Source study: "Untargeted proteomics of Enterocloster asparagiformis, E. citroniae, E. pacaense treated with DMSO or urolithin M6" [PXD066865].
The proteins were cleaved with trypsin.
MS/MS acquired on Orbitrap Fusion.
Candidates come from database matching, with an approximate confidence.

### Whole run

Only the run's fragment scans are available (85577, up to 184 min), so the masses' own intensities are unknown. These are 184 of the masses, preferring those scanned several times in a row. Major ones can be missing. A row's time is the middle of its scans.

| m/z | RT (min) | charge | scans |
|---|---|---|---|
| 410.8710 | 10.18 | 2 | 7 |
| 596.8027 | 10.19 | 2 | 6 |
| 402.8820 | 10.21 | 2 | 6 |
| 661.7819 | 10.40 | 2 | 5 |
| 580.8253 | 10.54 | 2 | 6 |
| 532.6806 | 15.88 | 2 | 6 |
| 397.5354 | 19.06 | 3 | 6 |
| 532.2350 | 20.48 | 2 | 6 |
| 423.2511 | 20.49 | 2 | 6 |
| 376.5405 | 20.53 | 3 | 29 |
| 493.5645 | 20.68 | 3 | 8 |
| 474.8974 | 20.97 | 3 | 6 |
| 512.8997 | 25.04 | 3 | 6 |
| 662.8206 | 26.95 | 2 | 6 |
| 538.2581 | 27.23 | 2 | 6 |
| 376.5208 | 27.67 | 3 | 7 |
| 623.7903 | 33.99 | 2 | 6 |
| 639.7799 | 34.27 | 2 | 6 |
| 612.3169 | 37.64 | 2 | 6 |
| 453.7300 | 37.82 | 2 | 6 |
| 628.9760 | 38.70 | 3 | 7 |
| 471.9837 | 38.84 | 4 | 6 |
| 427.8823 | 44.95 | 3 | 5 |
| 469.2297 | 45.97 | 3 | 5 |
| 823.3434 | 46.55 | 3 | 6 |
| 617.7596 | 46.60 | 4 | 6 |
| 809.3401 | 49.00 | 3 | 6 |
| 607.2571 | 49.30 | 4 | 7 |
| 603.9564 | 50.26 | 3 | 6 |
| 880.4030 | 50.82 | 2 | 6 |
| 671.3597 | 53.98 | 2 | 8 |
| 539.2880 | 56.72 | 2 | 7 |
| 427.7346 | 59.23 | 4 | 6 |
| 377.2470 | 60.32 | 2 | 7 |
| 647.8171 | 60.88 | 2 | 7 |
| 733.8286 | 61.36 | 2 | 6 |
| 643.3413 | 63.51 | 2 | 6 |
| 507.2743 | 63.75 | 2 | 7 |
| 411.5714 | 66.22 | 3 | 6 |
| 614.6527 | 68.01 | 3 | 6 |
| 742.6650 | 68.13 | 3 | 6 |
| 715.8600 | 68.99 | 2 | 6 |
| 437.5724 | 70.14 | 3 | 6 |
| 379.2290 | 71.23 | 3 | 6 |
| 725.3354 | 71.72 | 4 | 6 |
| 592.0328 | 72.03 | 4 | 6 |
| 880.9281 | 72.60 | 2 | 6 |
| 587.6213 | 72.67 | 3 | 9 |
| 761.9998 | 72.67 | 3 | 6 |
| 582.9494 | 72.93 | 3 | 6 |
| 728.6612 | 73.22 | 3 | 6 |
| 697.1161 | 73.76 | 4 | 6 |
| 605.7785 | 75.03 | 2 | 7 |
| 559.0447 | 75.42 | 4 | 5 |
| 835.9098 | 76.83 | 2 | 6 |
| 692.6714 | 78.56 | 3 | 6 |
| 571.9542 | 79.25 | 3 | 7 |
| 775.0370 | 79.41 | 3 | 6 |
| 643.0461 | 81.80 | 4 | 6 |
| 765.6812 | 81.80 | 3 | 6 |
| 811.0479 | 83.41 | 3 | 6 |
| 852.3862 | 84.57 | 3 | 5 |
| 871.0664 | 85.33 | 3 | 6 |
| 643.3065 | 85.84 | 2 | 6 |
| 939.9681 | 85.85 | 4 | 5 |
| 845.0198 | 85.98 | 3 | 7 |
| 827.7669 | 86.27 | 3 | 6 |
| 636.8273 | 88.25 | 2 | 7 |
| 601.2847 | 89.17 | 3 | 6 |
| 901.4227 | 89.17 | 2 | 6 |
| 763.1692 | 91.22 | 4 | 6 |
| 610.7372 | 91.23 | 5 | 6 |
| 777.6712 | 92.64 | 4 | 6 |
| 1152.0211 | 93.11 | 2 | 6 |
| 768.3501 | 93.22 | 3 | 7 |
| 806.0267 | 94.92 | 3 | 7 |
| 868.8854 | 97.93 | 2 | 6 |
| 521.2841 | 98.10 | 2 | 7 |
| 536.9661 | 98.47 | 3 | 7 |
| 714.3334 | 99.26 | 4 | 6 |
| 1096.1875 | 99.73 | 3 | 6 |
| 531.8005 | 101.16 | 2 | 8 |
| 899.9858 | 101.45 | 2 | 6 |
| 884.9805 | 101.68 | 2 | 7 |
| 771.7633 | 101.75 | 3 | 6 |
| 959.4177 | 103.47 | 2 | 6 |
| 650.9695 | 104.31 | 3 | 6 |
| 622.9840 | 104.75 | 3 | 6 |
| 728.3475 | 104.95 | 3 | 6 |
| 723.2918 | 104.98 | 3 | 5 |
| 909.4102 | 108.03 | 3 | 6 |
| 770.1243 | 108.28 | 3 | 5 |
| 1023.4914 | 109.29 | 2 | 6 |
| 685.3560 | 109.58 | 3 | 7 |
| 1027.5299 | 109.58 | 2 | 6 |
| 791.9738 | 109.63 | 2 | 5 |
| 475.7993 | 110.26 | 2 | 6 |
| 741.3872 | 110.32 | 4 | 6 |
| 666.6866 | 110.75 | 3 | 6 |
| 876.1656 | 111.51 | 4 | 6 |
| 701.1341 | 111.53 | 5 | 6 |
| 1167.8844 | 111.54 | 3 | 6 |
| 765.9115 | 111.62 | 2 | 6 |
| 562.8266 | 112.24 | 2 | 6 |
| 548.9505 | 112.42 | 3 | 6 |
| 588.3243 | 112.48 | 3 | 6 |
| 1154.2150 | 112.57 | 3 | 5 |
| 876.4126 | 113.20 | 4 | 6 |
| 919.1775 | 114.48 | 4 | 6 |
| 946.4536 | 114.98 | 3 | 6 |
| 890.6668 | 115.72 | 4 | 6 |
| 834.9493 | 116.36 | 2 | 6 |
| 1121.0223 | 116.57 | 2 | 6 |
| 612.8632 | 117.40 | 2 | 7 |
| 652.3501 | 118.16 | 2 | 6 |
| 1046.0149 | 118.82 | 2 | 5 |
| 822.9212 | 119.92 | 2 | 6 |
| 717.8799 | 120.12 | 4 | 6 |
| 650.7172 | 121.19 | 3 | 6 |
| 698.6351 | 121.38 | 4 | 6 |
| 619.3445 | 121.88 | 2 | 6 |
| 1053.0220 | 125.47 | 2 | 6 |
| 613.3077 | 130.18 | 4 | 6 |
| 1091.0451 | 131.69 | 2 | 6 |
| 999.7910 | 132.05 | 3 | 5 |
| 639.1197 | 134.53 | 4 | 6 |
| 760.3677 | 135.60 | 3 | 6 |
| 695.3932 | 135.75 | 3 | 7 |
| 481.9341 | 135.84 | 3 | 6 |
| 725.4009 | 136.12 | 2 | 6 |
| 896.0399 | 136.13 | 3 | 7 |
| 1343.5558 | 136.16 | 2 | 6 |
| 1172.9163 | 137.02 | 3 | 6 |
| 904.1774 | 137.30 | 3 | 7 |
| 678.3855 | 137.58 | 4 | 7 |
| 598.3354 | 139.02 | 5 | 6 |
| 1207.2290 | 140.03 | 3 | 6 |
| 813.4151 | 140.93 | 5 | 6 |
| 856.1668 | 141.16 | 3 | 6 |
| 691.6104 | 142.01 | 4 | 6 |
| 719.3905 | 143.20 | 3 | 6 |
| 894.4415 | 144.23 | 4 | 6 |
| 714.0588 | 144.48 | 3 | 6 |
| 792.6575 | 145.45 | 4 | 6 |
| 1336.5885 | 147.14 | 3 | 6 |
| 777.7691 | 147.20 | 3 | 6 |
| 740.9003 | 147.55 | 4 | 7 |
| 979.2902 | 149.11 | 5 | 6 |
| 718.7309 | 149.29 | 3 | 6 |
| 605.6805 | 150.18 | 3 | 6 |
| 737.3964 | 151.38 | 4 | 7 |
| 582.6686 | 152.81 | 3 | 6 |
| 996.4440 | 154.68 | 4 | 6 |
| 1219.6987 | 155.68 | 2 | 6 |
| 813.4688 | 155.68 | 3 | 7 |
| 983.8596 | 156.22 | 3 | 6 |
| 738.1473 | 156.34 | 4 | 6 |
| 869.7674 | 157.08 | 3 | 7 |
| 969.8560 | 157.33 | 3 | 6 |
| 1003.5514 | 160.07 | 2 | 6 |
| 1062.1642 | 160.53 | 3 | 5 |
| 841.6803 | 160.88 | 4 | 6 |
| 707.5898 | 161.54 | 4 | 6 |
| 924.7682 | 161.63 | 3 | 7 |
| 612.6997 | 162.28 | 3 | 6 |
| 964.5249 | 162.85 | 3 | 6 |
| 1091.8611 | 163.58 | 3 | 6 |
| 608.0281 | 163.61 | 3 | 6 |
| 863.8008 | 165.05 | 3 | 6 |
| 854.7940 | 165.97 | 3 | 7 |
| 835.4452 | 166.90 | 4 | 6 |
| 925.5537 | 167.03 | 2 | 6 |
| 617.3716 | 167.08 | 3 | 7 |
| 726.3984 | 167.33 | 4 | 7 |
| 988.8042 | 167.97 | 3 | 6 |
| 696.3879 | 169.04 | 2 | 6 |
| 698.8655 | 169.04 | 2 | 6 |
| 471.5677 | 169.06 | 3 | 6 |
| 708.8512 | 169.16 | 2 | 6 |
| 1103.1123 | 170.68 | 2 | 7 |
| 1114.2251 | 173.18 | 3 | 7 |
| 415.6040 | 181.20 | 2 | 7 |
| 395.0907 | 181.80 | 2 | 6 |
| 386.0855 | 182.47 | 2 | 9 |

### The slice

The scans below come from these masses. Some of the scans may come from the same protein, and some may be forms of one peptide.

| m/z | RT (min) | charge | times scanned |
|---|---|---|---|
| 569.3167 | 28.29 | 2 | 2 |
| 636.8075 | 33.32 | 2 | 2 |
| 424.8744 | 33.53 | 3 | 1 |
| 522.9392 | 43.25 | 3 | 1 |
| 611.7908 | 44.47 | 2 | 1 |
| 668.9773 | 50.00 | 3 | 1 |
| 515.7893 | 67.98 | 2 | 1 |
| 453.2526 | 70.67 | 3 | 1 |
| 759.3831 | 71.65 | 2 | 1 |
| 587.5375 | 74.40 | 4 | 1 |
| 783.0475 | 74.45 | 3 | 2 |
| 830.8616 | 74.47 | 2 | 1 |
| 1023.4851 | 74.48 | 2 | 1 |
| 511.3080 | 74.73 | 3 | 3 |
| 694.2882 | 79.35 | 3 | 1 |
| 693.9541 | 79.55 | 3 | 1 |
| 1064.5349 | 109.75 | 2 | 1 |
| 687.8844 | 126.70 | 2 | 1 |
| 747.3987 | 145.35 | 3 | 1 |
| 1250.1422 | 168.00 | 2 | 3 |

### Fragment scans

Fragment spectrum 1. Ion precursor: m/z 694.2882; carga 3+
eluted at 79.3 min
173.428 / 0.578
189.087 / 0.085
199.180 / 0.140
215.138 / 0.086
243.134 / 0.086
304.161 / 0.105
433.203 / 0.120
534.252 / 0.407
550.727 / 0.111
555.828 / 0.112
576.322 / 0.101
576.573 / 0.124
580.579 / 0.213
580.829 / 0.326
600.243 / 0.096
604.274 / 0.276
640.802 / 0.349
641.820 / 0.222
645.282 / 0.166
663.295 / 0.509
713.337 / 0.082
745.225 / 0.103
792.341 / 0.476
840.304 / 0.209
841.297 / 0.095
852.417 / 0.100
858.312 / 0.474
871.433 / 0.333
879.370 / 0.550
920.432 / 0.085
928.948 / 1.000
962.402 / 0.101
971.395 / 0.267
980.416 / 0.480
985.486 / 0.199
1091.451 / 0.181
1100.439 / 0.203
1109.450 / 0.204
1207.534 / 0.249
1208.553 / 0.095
Ion assignments: {"189.087": "internal TS", "215.138": "internal LE-CO", "243.134": "internal LE", "304.161": "y2", "433.203": "y3", "534.252": "y4", "550.727": "b9²⁺", "645.282": "y5-H2O", "663.295": "y5", "745.225": "b6", "792.341": "y6", "840.304": "b7-H2O", "858.312": "b7", "879.370": "y7", "962.402": "y8-H2O", "971.395": "b8", "980.416": "y8", "1091.451": "y9-H2O", "1100.439": "b9", "1109.450": "y9"}
Peptide call: C[+58.0055]PHC[+58.0055]TSLLETSEETERE via the M+1 peak 0.90
From: Large-conductance mechanosensitive channel (mscL, C0CXQ8, [Clostridium] asparagiforme)

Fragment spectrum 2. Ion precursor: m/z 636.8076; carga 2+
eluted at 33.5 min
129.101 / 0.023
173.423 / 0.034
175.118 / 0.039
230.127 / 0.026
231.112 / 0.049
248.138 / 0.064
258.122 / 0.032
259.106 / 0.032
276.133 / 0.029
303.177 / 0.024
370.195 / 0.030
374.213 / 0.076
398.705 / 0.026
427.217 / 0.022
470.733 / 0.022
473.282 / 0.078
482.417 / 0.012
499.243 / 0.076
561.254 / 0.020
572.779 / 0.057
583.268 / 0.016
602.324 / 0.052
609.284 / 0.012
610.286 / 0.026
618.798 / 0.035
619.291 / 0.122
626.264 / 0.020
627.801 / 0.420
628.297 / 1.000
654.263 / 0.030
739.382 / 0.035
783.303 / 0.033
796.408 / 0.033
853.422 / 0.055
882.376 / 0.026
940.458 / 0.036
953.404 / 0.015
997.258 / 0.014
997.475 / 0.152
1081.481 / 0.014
Ion assignments: {"175.118": "y1", "248.138": "a2", "258.122": "b2-H2O", "259.106": "b2-NH3", "276.133": "b2", "303.177": "y2", "370.195": "y6²⁺", "374.213": "y3", "398.705": "y7²⁺", "427.217": "y8²⁺", "470.733": "y9²⁺", "473.282": "y4", "499.243": "y10²⁺", "572.779": "y11²⁺", "602.324": "y5", "627.801": "precursor-H2O²⁺", "628.297": "precursor-NH3²⁺", "654.263": "b7-NH3", "739.382": "y6", "783.303": "b8-NH3", "796.408": "y7", "853.422": "y8", "882.376": "b9-NH3", "940.458": "y9", "953.404": "b10-NH3", "997.475": "y10", "1081.481": "b11-NH3"}
Peptide call: QFGSGGHEVAQR 0.99
From: Cytidylate kinase (ABID13_002315, A0A3E2V8F9, Enterocloster citroniae)

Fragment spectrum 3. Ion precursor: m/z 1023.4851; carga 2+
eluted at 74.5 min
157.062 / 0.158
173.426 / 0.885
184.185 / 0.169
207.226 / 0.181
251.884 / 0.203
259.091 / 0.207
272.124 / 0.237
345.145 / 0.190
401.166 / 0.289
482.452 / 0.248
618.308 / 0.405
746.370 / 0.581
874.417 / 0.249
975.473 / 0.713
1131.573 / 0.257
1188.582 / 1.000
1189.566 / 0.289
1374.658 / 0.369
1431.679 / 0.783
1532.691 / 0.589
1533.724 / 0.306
Ion assignments: {"259.091": "internal EE", "272.124": "b3", "401.166": "b4", "618.308": "y6", "746.370": "y8", "874.417": "y9", "975.473": "y10", "1131.573": "y12", "1188.582": "y13", "1374.658": "y15", "1431.679": "y16", "1532.691": "y17"}
Peptide call: AAEELTGGEGGVTQGAGDDLAK 0.99
From: ATP-dependent metallopeptidase HflB (hflB, C0CVX5, [Clostridium] asparagiforme)

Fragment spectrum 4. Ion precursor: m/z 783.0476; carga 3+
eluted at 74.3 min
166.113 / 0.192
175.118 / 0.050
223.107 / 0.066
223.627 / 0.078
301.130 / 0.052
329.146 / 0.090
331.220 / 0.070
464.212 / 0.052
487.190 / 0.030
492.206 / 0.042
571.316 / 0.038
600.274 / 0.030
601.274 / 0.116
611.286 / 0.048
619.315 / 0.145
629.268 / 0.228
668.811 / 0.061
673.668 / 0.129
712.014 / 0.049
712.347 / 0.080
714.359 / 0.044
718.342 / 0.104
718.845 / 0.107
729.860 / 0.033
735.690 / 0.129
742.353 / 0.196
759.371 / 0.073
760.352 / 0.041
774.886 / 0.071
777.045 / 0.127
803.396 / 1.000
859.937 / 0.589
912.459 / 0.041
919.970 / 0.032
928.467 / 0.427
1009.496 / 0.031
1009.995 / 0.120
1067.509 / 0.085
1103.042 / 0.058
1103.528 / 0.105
Ion assignments: {"166.113": "y2²⁺", "175.118": "y1", "223.627": "y3²⁺", "301.130": "internal YH", "329.146": "b4", "331.220": "y2", "464.212": "a5", "487.190": "internal ADYH", "492.206": "b5", "601.274": "a6", "629.268": "b6", "668.811": "y12²⁺", "712.014": "y19³⁺", "712.347": "y19³⁺ isotope", "714.359": "a7", "718.342": "y13²⁺", "718.845": "y13²⁺ isotope", "735.690": "y20³⁺", "742.353": "b7", "759.371": "y21³⁺", "774.886": "y14²⁺", "777.045": "precursor-H2O³⁺", "803.396": "y15²⁺", "859.937": "y16²⁺", "912.459": "b9", "928.467": "y17²⁺", "1009.995": "y18²⁺", "1067.509": "y19²⁺", "1103.042": "y20²⁺"}
Peptide call: AAADYHIGIVTGSVSQSEDDRR 0.99
From: Periplasmic binding protein domain-containing protein (CLOSTASPAR_02142, C0CYR5, [Clostridium] asparagiforme)

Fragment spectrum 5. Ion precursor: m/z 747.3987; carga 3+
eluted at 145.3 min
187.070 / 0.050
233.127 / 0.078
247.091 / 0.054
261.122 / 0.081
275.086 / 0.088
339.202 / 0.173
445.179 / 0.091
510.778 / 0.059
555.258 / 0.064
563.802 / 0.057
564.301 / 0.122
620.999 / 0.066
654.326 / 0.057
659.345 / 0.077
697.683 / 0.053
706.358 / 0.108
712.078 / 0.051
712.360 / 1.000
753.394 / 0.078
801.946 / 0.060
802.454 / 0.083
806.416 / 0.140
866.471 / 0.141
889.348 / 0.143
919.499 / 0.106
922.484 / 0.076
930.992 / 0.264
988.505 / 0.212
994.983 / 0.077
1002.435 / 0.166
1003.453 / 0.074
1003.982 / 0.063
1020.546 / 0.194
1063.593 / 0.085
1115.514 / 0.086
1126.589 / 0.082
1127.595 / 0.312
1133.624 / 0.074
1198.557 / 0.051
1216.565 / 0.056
Ion assignments: nothing assigned
Peptide call: unassigned

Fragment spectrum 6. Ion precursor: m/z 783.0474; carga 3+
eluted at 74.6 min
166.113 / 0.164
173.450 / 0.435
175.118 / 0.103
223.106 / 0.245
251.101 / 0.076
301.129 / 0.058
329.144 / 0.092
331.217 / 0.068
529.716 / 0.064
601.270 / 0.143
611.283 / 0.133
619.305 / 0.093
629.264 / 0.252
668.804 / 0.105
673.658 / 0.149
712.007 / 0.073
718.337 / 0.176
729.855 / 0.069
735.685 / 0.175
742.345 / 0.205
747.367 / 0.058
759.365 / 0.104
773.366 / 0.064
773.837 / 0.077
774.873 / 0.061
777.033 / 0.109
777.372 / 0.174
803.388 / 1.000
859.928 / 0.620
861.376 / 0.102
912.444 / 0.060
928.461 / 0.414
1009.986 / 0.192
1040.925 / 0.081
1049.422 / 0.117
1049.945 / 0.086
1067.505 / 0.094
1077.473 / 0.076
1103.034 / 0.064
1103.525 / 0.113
Same precursor as scan 4 and at about the same time. Recurring here: that scan's y16²⁺, y17²⁺, y18²⁺, y19²⁺, y19³⁺, y20²⁺, y20³⁺ and y21³⁺.
Ion assignments: {"166.113": "y2²⁺", "175.118": "y1", "301.129": "internal YH", "329.144": "b4", "331.217": "y2", "601.270": "a6", "629.264": "b6", "668.804": "y12²⁺", "712.007": "y19³⁺", "718.337": "y13²⁺", "735.685": "y20³⁺", "742.345": "b7", "759.365": "y21³⁺", "774.873": "y14²⁺", "777.033": "precursor-H2O³⁺", "777.372": "precursor-NH3³⁺", "803.388": "y15²⁺", "859.928": "y16²⁺", "912.444": "b9", "928.461": "y17²⁺", "1009.986": "y18²⁺", "1067.505": "y19²⁺", "1103.034": "y20²⁺"}
Peptide call: AAADYHIGIVTGSVSQSEDDRR 0.99
From: Periplasmic binding protein domain-containing protein (CLOSTASPAR_02142, C0CYR5, [Clostridium] asparagiforme)

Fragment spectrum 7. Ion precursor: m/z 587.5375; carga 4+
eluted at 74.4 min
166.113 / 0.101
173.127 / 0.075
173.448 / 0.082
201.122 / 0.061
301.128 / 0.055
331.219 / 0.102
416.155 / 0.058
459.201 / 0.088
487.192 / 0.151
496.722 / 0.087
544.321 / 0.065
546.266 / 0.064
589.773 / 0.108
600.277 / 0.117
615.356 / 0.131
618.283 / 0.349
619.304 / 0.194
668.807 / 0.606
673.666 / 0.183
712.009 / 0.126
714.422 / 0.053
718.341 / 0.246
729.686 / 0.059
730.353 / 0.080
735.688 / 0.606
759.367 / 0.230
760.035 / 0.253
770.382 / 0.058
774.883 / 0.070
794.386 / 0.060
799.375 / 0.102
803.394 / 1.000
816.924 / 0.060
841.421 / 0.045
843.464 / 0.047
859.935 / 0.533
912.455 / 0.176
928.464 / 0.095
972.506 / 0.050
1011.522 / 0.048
The same neutral mass as scan 4, at another charge and at about the same time. Shared peaks include that scan's y13²⁺, y14²⁺, y15²⁺, y16²⁺, y17²⁺, y19³⁺, y20³⁺ and y21³⁺.
Ion assignments: {"166.113": "y2²⁺", "301.128": "internal YH", "331.219": "y2", "416.155": "internal DYH", "487.192": "internal ADYH", "496.722": "y8²⁺", "589.773": "y10²⁺", "618.283": "y11²⁺", "668.807": "y12²⁺", "673.666": "y18³⁺", "712.009": "y19³⁺", "718.341": "y13²⁺", "735.688": "y20³⁺", "759.367": "y21³⁺", "774.883": "y14²⁺", "794.386": "y15-H2O²⁺", "799.375": "b8", "803.394": "y15²⁺", "859.935": "y16²⁺", "912.455": "b9", "928.464": "y17²⁺", "1011.522": "b10"}
Peptide call: AAADYHIGIVTGSVSQSEDDRR 0.99
From: Periplasmic binding protein domain-containing protein (CLOSTASPAR_02142, C0CYR5, [Clostridium] asparagiforme)
Probably mixed in: SLEEVAAVAQR, 2+, precursor 586.82. Ions: b2 201.122, y5 544.321, y6 615.356, y7 714.422, y8 843.464, y9 972.506

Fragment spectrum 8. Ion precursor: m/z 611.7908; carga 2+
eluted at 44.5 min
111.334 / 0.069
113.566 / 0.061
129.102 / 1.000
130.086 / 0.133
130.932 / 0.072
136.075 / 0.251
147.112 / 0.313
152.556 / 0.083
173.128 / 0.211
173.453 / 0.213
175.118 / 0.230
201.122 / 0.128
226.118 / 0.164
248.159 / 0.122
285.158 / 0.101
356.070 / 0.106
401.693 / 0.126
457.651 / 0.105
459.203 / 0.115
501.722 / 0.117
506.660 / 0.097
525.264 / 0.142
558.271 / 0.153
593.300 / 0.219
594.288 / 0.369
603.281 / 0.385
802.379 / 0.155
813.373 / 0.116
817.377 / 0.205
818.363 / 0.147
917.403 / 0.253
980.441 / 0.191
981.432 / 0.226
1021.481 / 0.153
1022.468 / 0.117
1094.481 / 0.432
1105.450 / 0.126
Ion assignments: {"129.102": "y1-H2O", "130.086": "y1-NH3", "136.075": "imm(Y)", "147.112": "y1", "226.118": "b2-NH3", "248.159": "y2", "525.264": "y4", "603.281": "precursor-NH3²⁺", "817.377": "y6", "980.441": "y7", "1094.481": "y8"}
Peptide call: KNYYENYTK 0.99
From: Cytidylate kinase (ABID13_002315, A0A3E2V8F9, Enterocloster citroniae)

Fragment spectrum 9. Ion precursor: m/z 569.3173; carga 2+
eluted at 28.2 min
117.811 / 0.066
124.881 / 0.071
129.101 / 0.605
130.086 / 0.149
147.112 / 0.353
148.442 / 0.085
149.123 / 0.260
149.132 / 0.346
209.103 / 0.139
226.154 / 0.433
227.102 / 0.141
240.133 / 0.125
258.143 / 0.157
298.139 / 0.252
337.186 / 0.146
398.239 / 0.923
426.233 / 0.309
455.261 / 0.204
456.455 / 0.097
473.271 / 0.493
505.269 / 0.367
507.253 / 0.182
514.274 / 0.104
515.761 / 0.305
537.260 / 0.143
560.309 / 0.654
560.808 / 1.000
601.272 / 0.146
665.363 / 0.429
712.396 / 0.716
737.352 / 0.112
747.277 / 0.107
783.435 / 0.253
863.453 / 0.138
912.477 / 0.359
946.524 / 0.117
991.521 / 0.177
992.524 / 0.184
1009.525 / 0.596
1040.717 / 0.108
Ion assignments: {"129.101": "y1-H2O", "130.086": "y1-NH3", "147.112": "y1", "226.154": "b2", "227.102": "internal PE", "240.133": "internal APA", "258.143": "y2-NH3", "298.139": "internal PEA", "337.186": "b3-H2O", "398.239": "a4", "426.233": "b4", "455.261": "y4-H2O", "473.271": "y4", "505.269": "y10²⁺", "560.309": "precursor-H2O²⁺", "560.808": "precursor-NH3²⁺", "665.363": "b7", "712.396": "y7", "783.435": "y8", "863.453": "b9", "912.477": "y9", "991.521": "b10", "992.524": "b10 isotope", "1009.525": "y10"}
Peptide call: KPEAPAAPTQK 0.99
From: Large-conductance mechanosensitive channel (mscL, C0CXQ8, [Clostridium] asparagiforme)

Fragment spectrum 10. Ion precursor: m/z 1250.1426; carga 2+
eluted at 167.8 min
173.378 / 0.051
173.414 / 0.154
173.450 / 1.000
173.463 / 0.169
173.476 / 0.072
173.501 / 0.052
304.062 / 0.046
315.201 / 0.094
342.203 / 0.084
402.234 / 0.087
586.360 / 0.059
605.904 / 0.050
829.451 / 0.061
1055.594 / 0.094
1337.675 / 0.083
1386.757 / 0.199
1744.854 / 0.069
Ion assignments: {"315.201": "y3", "342.203": "b3", "402.234": "y4", "586.360": "y6", "829.451": "y8", "1055.594": "y10", "1386.757": "y13", "1744.854": "y16"}
Peptide call: IDIINWDENPAYLIENALSPAK 0.90
From: Transcription termination/antitermination protein NusA (nusA, C0D3R6, [Clostridium] asparagiforme)

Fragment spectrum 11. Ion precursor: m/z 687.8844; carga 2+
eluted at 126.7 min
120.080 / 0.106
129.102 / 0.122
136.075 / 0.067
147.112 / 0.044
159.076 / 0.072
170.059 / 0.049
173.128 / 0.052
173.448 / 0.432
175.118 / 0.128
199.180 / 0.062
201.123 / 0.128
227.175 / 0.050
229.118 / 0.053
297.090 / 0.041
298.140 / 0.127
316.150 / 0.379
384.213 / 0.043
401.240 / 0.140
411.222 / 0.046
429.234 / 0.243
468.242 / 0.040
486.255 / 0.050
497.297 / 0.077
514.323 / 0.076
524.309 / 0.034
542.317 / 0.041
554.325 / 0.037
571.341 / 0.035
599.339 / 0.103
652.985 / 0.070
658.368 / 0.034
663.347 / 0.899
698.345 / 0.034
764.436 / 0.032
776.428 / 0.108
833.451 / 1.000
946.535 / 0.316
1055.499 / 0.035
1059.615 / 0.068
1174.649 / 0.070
Ion assignments: {"136.075": "imm(Y)", "173.128": "a2", "175.118": "y1", "199.180": "internal LL-CO", "201.123": "b2", "227.175": "internal LL", "229.118": "internal DL", "298.140": "b3-H2O", "316.150": "b3", "401.240": "a4", "411.222": "b4-H2O", "429.234": "b4", "514.323": "a5", "524.309": "b5-H2O", "542.317": "b5", "571.341": "a6", "599.339": "b6", "663.347": "y5", "776.428": "y6", "833.451": "y7", "946.535": "y8", "1059.615": "y9", "1174.649": "y10"}
Peptide call: LSDLLGIPLYDR 0.99
From: Cytidylate kinase (ABID13_002315, A0A3E2V8F9, Enterocloster citroniae)

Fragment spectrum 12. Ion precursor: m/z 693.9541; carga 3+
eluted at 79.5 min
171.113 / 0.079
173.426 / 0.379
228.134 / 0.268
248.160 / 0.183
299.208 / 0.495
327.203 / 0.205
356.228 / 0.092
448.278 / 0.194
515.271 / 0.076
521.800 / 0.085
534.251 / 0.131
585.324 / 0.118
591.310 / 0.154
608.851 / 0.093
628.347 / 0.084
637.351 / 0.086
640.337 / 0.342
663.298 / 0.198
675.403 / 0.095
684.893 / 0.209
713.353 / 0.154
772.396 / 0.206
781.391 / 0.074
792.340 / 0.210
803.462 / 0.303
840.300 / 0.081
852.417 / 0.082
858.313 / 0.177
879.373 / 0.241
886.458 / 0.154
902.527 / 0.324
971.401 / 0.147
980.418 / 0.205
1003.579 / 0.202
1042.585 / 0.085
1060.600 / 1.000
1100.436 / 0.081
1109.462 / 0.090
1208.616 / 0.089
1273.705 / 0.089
Ion assignments: {"534.251": "y4", "663.298": "y5", "792.340": "y6", "840.300": "b7-H2O", "858.313": "b7", "879.373": "y7", "971.401": "b8", "980.418": "y8", "1100.436": "b9", "1109.462": "y9"}
Peptide call: C[+58.0055]PHC[+58.0055]TSLLETSEETERE 0.90
From: Large-conductance mechanosensitive channel (mscL, C0CXQ8, [Clostridium] asparagiforme)

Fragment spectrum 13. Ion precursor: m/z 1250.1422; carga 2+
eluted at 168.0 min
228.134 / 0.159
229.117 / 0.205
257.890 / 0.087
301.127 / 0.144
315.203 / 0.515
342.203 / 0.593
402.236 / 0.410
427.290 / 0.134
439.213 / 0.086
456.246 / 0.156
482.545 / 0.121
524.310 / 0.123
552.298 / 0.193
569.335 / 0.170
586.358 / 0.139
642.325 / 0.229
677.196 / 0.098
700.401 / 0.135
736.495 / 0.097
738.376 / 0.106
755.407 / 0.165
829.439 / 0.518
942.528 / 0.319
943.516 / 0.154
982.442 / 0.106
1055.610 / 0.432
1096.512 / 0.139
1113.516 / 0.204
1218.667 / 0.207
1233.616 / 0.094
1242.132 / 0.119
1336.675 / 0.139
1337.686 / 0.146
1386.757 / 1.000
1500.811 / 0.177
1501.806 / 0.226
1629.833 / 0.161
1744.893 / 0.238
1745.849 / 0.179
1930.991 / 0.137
The same precursor as scan 10 and at about the same time. Recurring here: scan 10's b3, y3, y4, y6, y8, y10 and y13.
Ion assignments: {"228.134": "internal IN", "229.117": "b2", "315.203": "y3", "342.203": "b3", "402.236": "y4", "456.246": "internal DIIN", "552.298": "b5-NH3", "569.335": "b5", "586.358": "y6", "700.401": "y7", "738.376": "b6-NH3", "755.407": "b6", "829.439": "y8", "942.528": "y9", "982.442": "b8-NH3", "1055.610": "y10", "1096.512": "b9-NH3", "1113.516": "b9", "1218.667": "y11", "1386.757": "y13", "1500.811": "y14", "1501.806": "y14 isotope", "1629.833": "y15", "1744.893": "y16", "1930.991": "y17"}
Peptide call: IDIINWDENPAYLIENALSPAK 0.99
From: Transcription termination/antitermination protein NusA (nusA, C0D3R6, [Clostridium] asparagiforme)

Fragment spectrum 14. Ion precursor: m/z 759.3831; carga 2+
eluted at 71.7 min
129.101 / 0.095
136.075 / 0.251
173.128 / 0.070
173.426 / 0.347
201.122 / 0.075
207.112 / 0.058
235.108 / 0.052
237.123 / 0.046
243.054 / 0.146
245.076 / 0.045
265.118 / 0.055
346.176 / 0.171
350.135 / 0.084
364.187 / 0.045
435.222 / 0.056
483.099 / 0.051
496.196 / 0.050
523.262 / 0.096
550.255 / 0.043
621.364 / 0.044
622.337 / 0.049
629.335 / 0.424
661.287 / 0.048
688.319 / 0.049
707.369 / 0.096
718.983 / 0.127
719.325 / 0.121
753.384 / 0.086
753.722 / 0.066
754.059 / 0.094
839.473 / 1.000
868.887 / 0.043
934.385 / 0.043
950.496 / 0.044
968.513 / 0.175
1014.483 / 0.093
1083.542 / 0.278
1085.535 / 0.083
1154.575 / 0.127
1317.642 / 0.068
Ion assignments: {"136.075": "imm(Y)", "173.128": "a2", "201.122": "b2", "207.112": "internal YA-CO", "235.108": "internal YA", "237.123": "internal TY-CO", "245.076": "internal DE", "265.118": "internal TY", "346.176": "b3-H2O", "350.135": "internal YAD", "364.187": "b3", "435.222": "b4", "550.255": "b5", "629.335": "y6", "661.287": "b6-H2O", "839.473": "y8", "950.496": "y9-H2O", "968.513": "y9", "1083.542": "y10", "1154.575": "y11", "1317.642": "y12"}
Peptide call: VTYADEPLPAANTR 0.90
From: Outer surface protein (CLOSTASPAR_06057, C0D9V7, [Clostridium] asparagiforme)

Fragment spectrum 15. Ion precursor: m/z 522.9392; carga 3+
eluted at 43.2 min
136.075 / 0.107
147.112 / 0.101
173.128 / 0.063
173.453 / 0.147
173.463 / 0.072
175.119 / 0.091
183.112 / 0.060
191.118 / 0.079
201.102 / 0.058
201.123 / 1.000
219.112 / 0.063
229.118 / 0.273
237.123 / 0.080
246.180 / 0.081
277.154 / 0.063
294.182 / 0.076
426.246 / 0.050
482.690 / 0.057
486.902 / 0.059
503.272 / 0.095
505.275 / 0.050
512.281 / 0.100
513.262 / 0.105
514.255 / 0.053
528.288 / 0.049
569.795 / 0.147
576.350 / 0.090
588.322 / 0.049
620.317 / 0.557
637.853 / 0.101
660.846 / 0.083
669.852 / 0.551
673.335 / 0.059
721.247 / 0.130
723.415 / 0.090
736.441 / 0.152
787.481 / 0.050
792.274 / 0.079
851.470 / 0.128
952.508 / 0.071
Ion assignments: nothing assigned
Peptide call: not identified

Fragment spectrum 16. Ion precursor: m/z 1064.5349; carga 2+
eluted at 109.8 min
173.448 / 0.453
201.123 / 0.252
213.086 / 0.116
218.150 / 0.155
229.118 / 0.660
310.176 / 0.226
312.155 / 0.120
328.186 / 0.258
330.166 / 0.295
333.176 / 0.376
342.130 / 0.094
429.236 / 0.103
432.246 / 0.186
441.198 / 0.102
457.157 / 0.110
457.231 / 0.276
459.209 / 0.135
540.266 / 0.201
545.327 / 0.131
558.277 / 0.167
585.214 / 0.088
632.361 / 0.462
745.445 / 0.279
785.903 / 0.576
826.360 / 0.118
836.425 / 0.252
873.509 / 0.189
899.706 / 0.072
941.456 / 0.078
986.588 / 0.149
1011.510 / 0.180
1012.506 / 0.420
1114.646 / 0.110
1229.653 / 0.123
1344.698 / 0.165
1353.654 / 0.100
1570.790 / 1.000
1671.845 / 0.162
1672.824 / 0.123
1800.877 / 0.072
Ion assignments: {"201.123": "a2", "218.150": "y2", "229.118": "b2", "310.176": "b3-H2O", "312.155": "internal VET-H2O", "328.186": "b3", "330.166": "internal VET", "333.176": "y3", "342.130": "internal PED", "429.236": "a4", "432.246": "y4", "457.157": "internal PEDD", "457.231": "b4", "540.266": "b5-H2O", "545.327": "y5", "558.277": "b5", "585.214": "internal PEDDQ", "632.361": "y6", "745.445": "y7", "785.903": "y14²⁺", "836.425": "y15²⁺", "873.509": "y8", "986.588": "y9", "1114.646": "y10", "1344.698": "y12", "1570.790": "y14", "1671.845": "y15", "1800.877": "y16"}
Peptide call: EVVETPEDDQLQISLVDAK 0.99
From: Transcription termination/antitermination protein NusA (nusA, C0D3R6, [Clostridium] asparagiforme)

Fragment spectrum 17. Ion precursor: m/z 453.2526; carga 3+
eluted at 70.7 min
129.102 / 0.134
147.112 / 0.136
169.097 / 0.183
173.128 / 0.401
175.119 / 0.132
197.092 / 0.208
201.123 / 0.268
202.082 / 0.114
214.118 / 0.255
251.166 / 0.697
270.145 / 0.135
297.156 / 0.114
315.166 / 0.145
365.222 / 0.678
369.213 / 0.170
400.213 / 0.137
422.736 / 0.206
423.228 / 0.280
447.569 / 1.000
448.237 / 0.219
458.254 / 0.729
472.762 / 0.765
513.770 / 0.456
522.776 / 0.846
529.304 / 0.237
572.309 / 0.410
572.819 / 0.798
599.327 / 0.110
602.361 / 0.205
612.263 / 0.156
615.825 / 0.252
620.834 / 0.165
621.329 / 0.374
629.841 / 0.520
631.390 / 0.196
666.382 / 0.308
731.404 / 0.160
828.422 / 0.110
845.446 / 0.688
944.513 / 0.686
Ion assignments: {"129.102": "y1-H2O", "147.112": "y1", "173.128": "internal SI-CO", "197.092": "b2-NH3", "201.123": "internal SI", "202.082": "internal NS", "214.118": "b2", "315.166": "y3-H2O", "423.228": "y7²⁺", "472.762": "y8²⁺", "529.304": "y9²⁺", "572.819": "y10²⁺", "602.361": "y5", "620.834": "y11-H2O²⁺", "621.329": "y11-NH3²⁺", "629.841": "y11²⁺", "731.404": "y6", "828.422": "y7-NH3", "845.446": "y7", "944.513": "y8"}
Peptide call: VNSIVNELRGEK 0.99
From: Transcription termination/antitermination protein NusA (nusA, C0D3R6, [Clostridium] asparagiforme)

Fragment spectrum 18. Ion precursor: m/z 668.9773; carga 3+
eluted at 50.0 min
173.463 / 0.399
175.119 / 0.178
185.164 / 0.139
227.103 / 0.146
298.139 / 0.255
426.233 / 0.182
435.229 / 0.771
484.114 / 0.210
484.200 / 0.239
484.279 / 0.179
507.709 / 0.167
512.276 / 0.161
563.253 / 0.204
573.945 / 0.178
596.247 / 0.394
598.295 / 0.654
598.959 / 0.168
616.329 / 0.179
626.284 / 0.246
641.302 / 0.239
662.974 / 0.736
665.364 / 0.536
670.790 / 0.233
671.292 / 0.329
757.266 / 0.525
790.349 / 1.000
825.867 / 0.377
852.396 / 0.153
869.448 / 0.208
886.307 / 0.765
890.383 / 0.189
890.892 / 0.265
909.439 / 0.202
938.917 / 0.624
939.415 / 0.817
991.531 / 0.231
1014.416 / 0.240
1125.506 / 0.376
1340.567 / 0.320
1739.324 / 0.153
Relative to scan 9, the neutral mass is about 867.29 Da heavier. Recurring here: that scan's b4, b7 and b10. Moved by the same mass, divided by the ion's charge: that scan's y1 to 1014.416 (y7 here), y4 to 1340.567 (y10 here), y10²⁺ to 938.917 (y16²⁺ here).
Ion assignments: {"175.119": "y1", "227.103": "internal PE", "298.139": "internal PEA", "426.233": "b4", "507.709": "y7²⁺", "596.247": "y4", "616.329": "b12-NH3²⁺", "626.284": "y16³⁺", "662.974": "precursor-H2O³⁺", "665.364": "b7", "670.790": "y10²⁺", "671.292": "y10²⁺ isotope", "757.266": "y5", "790.349": "y13²⁺", "825.867": "y14²⁺", "886.307": "y6", "890.383": "y15²⁺", "890.892": "y15²⁺ isotope", "938.917": "y16²⁺", "939.415": "y16²⁺ isotope", "991.531": "b10", "1014.416": "y7", "1340.567": "y10"}
Peptide call: KPEAPAAPTQKEC[+58.0055]PYC[+58.0055]R 0.90
From: Large-conductance mechanosensitive channel (mscL, C0CXQ8, [Clostridium] asparagiforme)

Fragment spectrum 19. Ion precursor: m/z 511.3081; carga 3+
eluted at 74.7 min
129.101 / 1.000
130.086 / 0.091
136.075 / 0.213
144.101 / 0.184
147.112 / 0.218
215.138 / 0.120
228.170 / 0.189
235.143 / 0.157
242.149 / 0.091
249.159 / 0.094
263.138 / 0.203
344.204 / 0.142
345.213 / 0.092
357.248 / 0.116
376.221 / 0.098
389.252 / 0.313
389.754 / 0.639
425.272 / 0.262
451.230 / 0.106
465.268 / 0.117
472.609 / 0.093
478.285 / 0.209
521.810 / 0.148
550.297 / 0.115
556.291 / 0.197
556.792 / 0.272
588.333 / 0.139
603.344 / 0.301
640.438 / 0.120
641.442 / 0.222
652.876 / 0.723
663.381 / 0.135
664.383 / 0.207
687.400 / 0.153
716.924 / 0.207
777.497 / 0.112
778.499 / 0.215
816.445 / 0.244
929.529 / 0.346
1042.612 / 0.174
Ion assignments: {"129.101": "y1-H2O", "130.086": "y1-NH3", "136.075": "imm(Y)", "147.112": "y1", "228.170": "b2", "344.204": "y6²⁺", "345.213": "y3", "376.221": "internal VYI", "465.268": "y8²⁺", "478.285": "y12³⁺", "521.810": "y9²⁺", "588.333": "y5", "603.344": "y10²⁺", "652.876": "y11²⁺", "687.400": "y6", "716.924": "y12²⁺", "816.445": "y7", "929.529": "y8", "1042.612": "y9"}
Peptide call: VKVYILEVKDTPK 0.99
From: Transcription termination/antitermination protein NusA (nusA, C0D3R6, [Clostridium] asparagiforme)

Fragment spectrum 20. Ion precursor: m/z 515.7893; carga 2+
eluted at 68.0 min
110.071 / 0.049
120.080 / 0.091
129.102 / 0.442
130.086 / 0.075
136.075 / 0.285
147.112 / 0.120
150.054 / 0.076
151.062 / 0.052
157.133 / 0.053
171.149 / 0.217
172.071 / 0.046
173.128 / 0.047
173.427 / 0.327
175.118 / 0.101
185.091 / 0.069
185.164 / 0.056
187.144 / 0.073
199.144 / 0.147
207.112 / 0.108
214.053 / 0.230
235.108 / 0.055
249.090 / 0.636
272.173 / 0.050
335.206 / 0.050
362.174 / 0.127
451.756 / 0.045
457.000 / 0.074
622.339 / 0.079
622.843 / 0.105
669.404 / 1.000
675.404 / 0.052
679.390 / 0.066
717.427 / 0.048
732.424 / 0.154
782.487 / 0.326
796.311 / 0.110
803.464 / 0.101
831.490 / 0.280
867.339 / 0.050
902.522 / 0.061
Ion assignments: {"175.118": "y1", "185.091": "b2-CH4SO", "249.090": "b2", "335.206": "y6²⁺", "362.174": "b3", "669.404": "y6", "782.487": "y7"}
Peptide call: TM(+15.99)IPINAVR 0.90
From: Large-conductance mechanosensitive channel (mscL, C0CXQ8, [Clostridium] asparagiforme)

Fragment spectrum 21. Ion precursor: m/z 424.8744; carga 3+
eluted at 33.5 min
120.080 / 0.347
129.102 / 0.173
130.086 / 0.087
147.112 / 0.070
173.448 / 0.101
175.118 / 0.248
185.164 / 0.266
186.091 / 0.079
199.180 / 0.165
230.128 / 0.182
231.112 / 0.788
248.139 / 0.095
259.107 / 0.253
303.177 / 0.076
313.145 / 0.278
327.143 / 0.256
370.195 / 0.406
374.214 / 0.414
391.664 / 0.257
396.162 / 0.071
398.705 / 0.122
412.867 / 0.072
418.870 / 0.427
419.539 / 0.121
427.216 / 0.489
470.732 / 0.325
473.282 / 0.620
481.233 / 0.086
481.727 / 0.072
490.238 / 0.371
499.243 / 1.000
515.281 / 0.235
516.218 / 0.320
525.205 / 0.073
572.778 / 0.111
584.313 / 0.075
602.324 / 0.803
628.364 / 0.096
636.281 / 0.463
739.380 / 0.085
The same neutral mass as scan 2, at another charge and at about the same time. Shared peaks include scan 2's y5, y6, y6²⁺, y7²⁺, y8²⁺, y9²⁺, y10²⁺ and y11²⁺.
Ion assignments: {"120.080": "imm(F)", "175.118": "y1", "248.139": "a2", "259.107": "b2-NH3", "303.177": "y2", "327.143": "b7-H2O²⁺", "370.195": "y6²⁺", "374.214": "y3", "391.664": "b8-H2O²⁺", "398.705": "y7²⁺", "418.870": "precursor-H2O³⁺", "427.216": "y8²⁺", "470.732": "y9²⁺", "473.282": "y4", "490.238": "y10-H2O²⁺", "499.243": "y10²⁺", "516.218": "b6-H2O", "572.778": "y11²⁺", "584.313": "y5-H2O", "602.324": "y5", "739.380": "y6"}
Peptide call: QFGSGGHEVAQR 0.99
From: Cytidylate kinase (ABID13_002315, A0A3E2V8F9, Enterocloster citroniae)

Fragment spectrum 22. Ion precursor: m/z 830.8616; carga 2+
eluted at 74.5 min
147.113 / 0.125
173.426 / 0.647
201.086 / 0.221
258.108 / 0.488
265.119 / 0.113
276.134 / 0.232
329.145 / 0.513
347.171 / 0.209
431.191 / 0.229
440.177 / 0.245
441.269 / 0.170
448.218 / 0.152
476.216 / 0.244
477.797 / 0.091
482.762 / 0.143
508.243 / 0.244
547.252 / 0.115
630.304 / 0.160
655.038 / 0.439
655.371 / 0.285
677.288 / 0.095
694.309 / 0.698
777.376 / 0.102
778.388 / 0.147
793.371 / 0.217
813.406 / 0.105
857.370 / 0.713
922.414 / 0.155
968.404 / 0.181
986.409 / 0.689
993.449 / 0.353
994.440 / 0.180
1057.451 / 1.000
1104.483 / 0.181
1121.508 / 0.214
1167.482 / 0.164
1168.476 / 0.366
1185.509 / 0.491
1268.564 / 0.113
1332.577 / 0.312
Ion assignments: {"147.113": "y1", "201.086": "internal AE", "258.108": "b3", "276.134": "internal FQ", "329.145": "b4", "347.171": "internal AFQ", "448.218": "a5", "476.216": "b5", "508.243": "y4", "694.309": "y6", "793.371": "y7-CH4SO", "857.370": "y7", "922.414": "y8-CH4SO", "968.404": "y8-H2O", "986.409": "y8", "993.449": "y9-CH4SO", "1057.451": "y9", "1121.508": "y10-CH4SO", "1168.476": "y10-NH3", "1185.509": "y10", "1332.577": "y11"}
Peptide call: GAEAFQAEYGEDM(+15.99)VK 0.99
From: Periplasmic binding protein domain-containing protein (CLOSTASPAR_02142, C0CYR5, [Clostridium] asparagiforme)

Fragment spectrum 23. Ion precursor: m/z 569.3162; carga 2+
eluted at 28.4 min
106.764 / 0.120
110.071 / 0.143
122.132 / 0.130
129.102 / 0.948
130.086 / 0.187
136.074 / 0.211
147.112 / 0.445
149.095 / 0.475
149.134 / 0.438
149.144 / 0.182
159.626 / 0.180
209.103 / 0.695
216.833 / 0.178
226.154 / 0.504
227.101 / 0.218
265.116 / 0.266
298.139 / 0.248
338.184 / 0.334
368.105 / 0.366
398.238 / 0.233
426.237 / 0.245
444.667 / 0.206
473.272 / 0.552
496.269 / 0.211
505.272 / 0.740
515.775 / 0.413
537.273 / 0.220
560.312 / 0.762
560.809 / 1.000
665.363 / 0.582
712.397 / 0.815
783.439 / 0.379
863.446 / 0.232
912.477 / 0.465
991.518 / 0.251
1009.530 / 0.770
Same precursor as scan 9 and at about the same time. Recurring here: that scan's b10, y1, y4, y7, y8, y9, y10 and y10²⁺.
Ion assignments: {"129.102": "y1-H2O", "130.086": "y1-NH3", "147.112": "y1", "226.154": "b2", "227.101": "internal PE", "298.139": "internal PEA", "398.238": "a4", "426.237": "b4", "473.272": "y4", "496.269": "b10²⁺", "505.272": "y10²⁺", "560.312": "precursor-H2O²⁺", "560.809": "precursor-NH3²⁺", "665.363": "b7", "712.397": "y7", "783.439": "y8", "863.446": "b9", "912.477": "y9", "991.518": "b10", "1009.530": "y10"}
Peptide call: KPEAPAAPTQK 0.99
From: Large-conductance mechanosensitive channel (mscL, C0CXQ8, [Clostridium] asparagiforme)

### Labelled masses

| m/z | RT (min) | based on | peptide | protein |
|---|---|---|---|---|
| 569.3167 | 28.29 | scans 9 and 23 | KPEAPAAPTQK | mscL |
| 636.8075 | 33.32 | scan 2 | QFGSGGHEVAQR | Cytidylate kinase (A0A3E2V8F9) |
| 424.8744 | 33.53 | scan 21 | QFGSGGHEVAQR | Cytidylate kinase (A0A3E2V8F9) |
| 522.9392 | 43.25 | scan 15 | unknown | - |
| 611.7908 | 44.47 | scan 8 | KNYYENYTK | Cytidylate kinase (A0A3E2V8F9) |
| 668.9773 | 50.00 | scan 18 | KPEAPAAPTQKEC[+58.0055]PYC[+58.0055]R | mscL |
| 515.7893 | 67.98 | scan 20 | TM(+15.99)IPINAVR | mscL |
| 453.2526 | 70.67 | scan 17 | VNSIVNELRGEK | nusA |
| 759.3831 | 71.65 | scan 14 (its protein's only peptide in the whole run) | VTYADEPLPAANTR | Outer surface protein (C0D9V7) (rests on one peptide) |
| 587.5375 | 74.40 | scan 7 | AAADYHIGIVTGSVSQSEDDRR | Periplasmic binding protein domain-containing protein (C0CYR5) |
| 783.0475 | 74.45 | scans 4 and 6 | AAADYHIGIVTGSVSQSEDDRR | Periplasmic binding protein domain-containing protein (C0CYR5) |
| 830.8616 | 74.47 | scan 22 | GAEAFQAEYGEDM(+15.99)VK | Periplasmic binding protein domain-containing protein (C0CYR5) |
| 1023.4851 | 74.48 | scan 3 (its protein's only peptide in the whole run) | AAEELTGGEGGVTQGAGDDLAK | hflB (rests on one peptide) |
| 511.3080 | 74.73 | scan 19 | VKVYILEVKDTPK | nusA |
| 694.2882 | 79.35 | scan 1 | C[+58.0055]PHC[+58.0055]TSLLETSEETERE via the M+1 peak | mscL |
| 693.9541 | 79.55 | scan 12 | C[+58.0055]PHC[+58.0055]TSLLETSEETERE | mscL |
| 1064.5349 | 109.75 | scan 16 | EVVETPEDDQLQISLVDAK | nusA |
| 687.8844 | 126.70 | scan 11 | LSDLLGIPLYDR | Cytidylate kinase (A0A3E2V8F9) |
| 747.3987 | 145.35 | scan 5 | unknown | - |
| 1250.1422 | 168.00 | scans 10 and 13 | IDIINWDENPAYLIENALSPAK | nusA |

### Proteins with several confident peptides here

- Scans 1, 9, 12, 18, 20 and 23: 4 peptides of Large-conductance mechanosensitive channel (mscL, C0CXQ8, [Clostridium] asparagiforme). These scans cover residues 123-165 of its 165 residues.
- Scans 2, 8, 11 and 21: 3 peptides of Cytidylate kinase (ABID13_002315, A0A3E2V8F9, Enterocloster citroniae). These scans cover residues 11-34 and 159-167 of its 201 residues.
- Scans 4, 6, 7 and 22: 2 peptides of Periplasmic binding protein domain-containing protein (CLOSTASPAR_02142, C0CYR5, [Clostridium] asparagiforme). These scans cover residues 69-105 of its 182 residues.
- Scans 10, 13, 16, 17 and 19: 4 peptides of Transcription termination/antitermination protein NusA (nusA, C0D3R6, [Clostridium] asparagiforme). These scans cover residues 69-87, 184-196 and 264-297 of its 393 residues.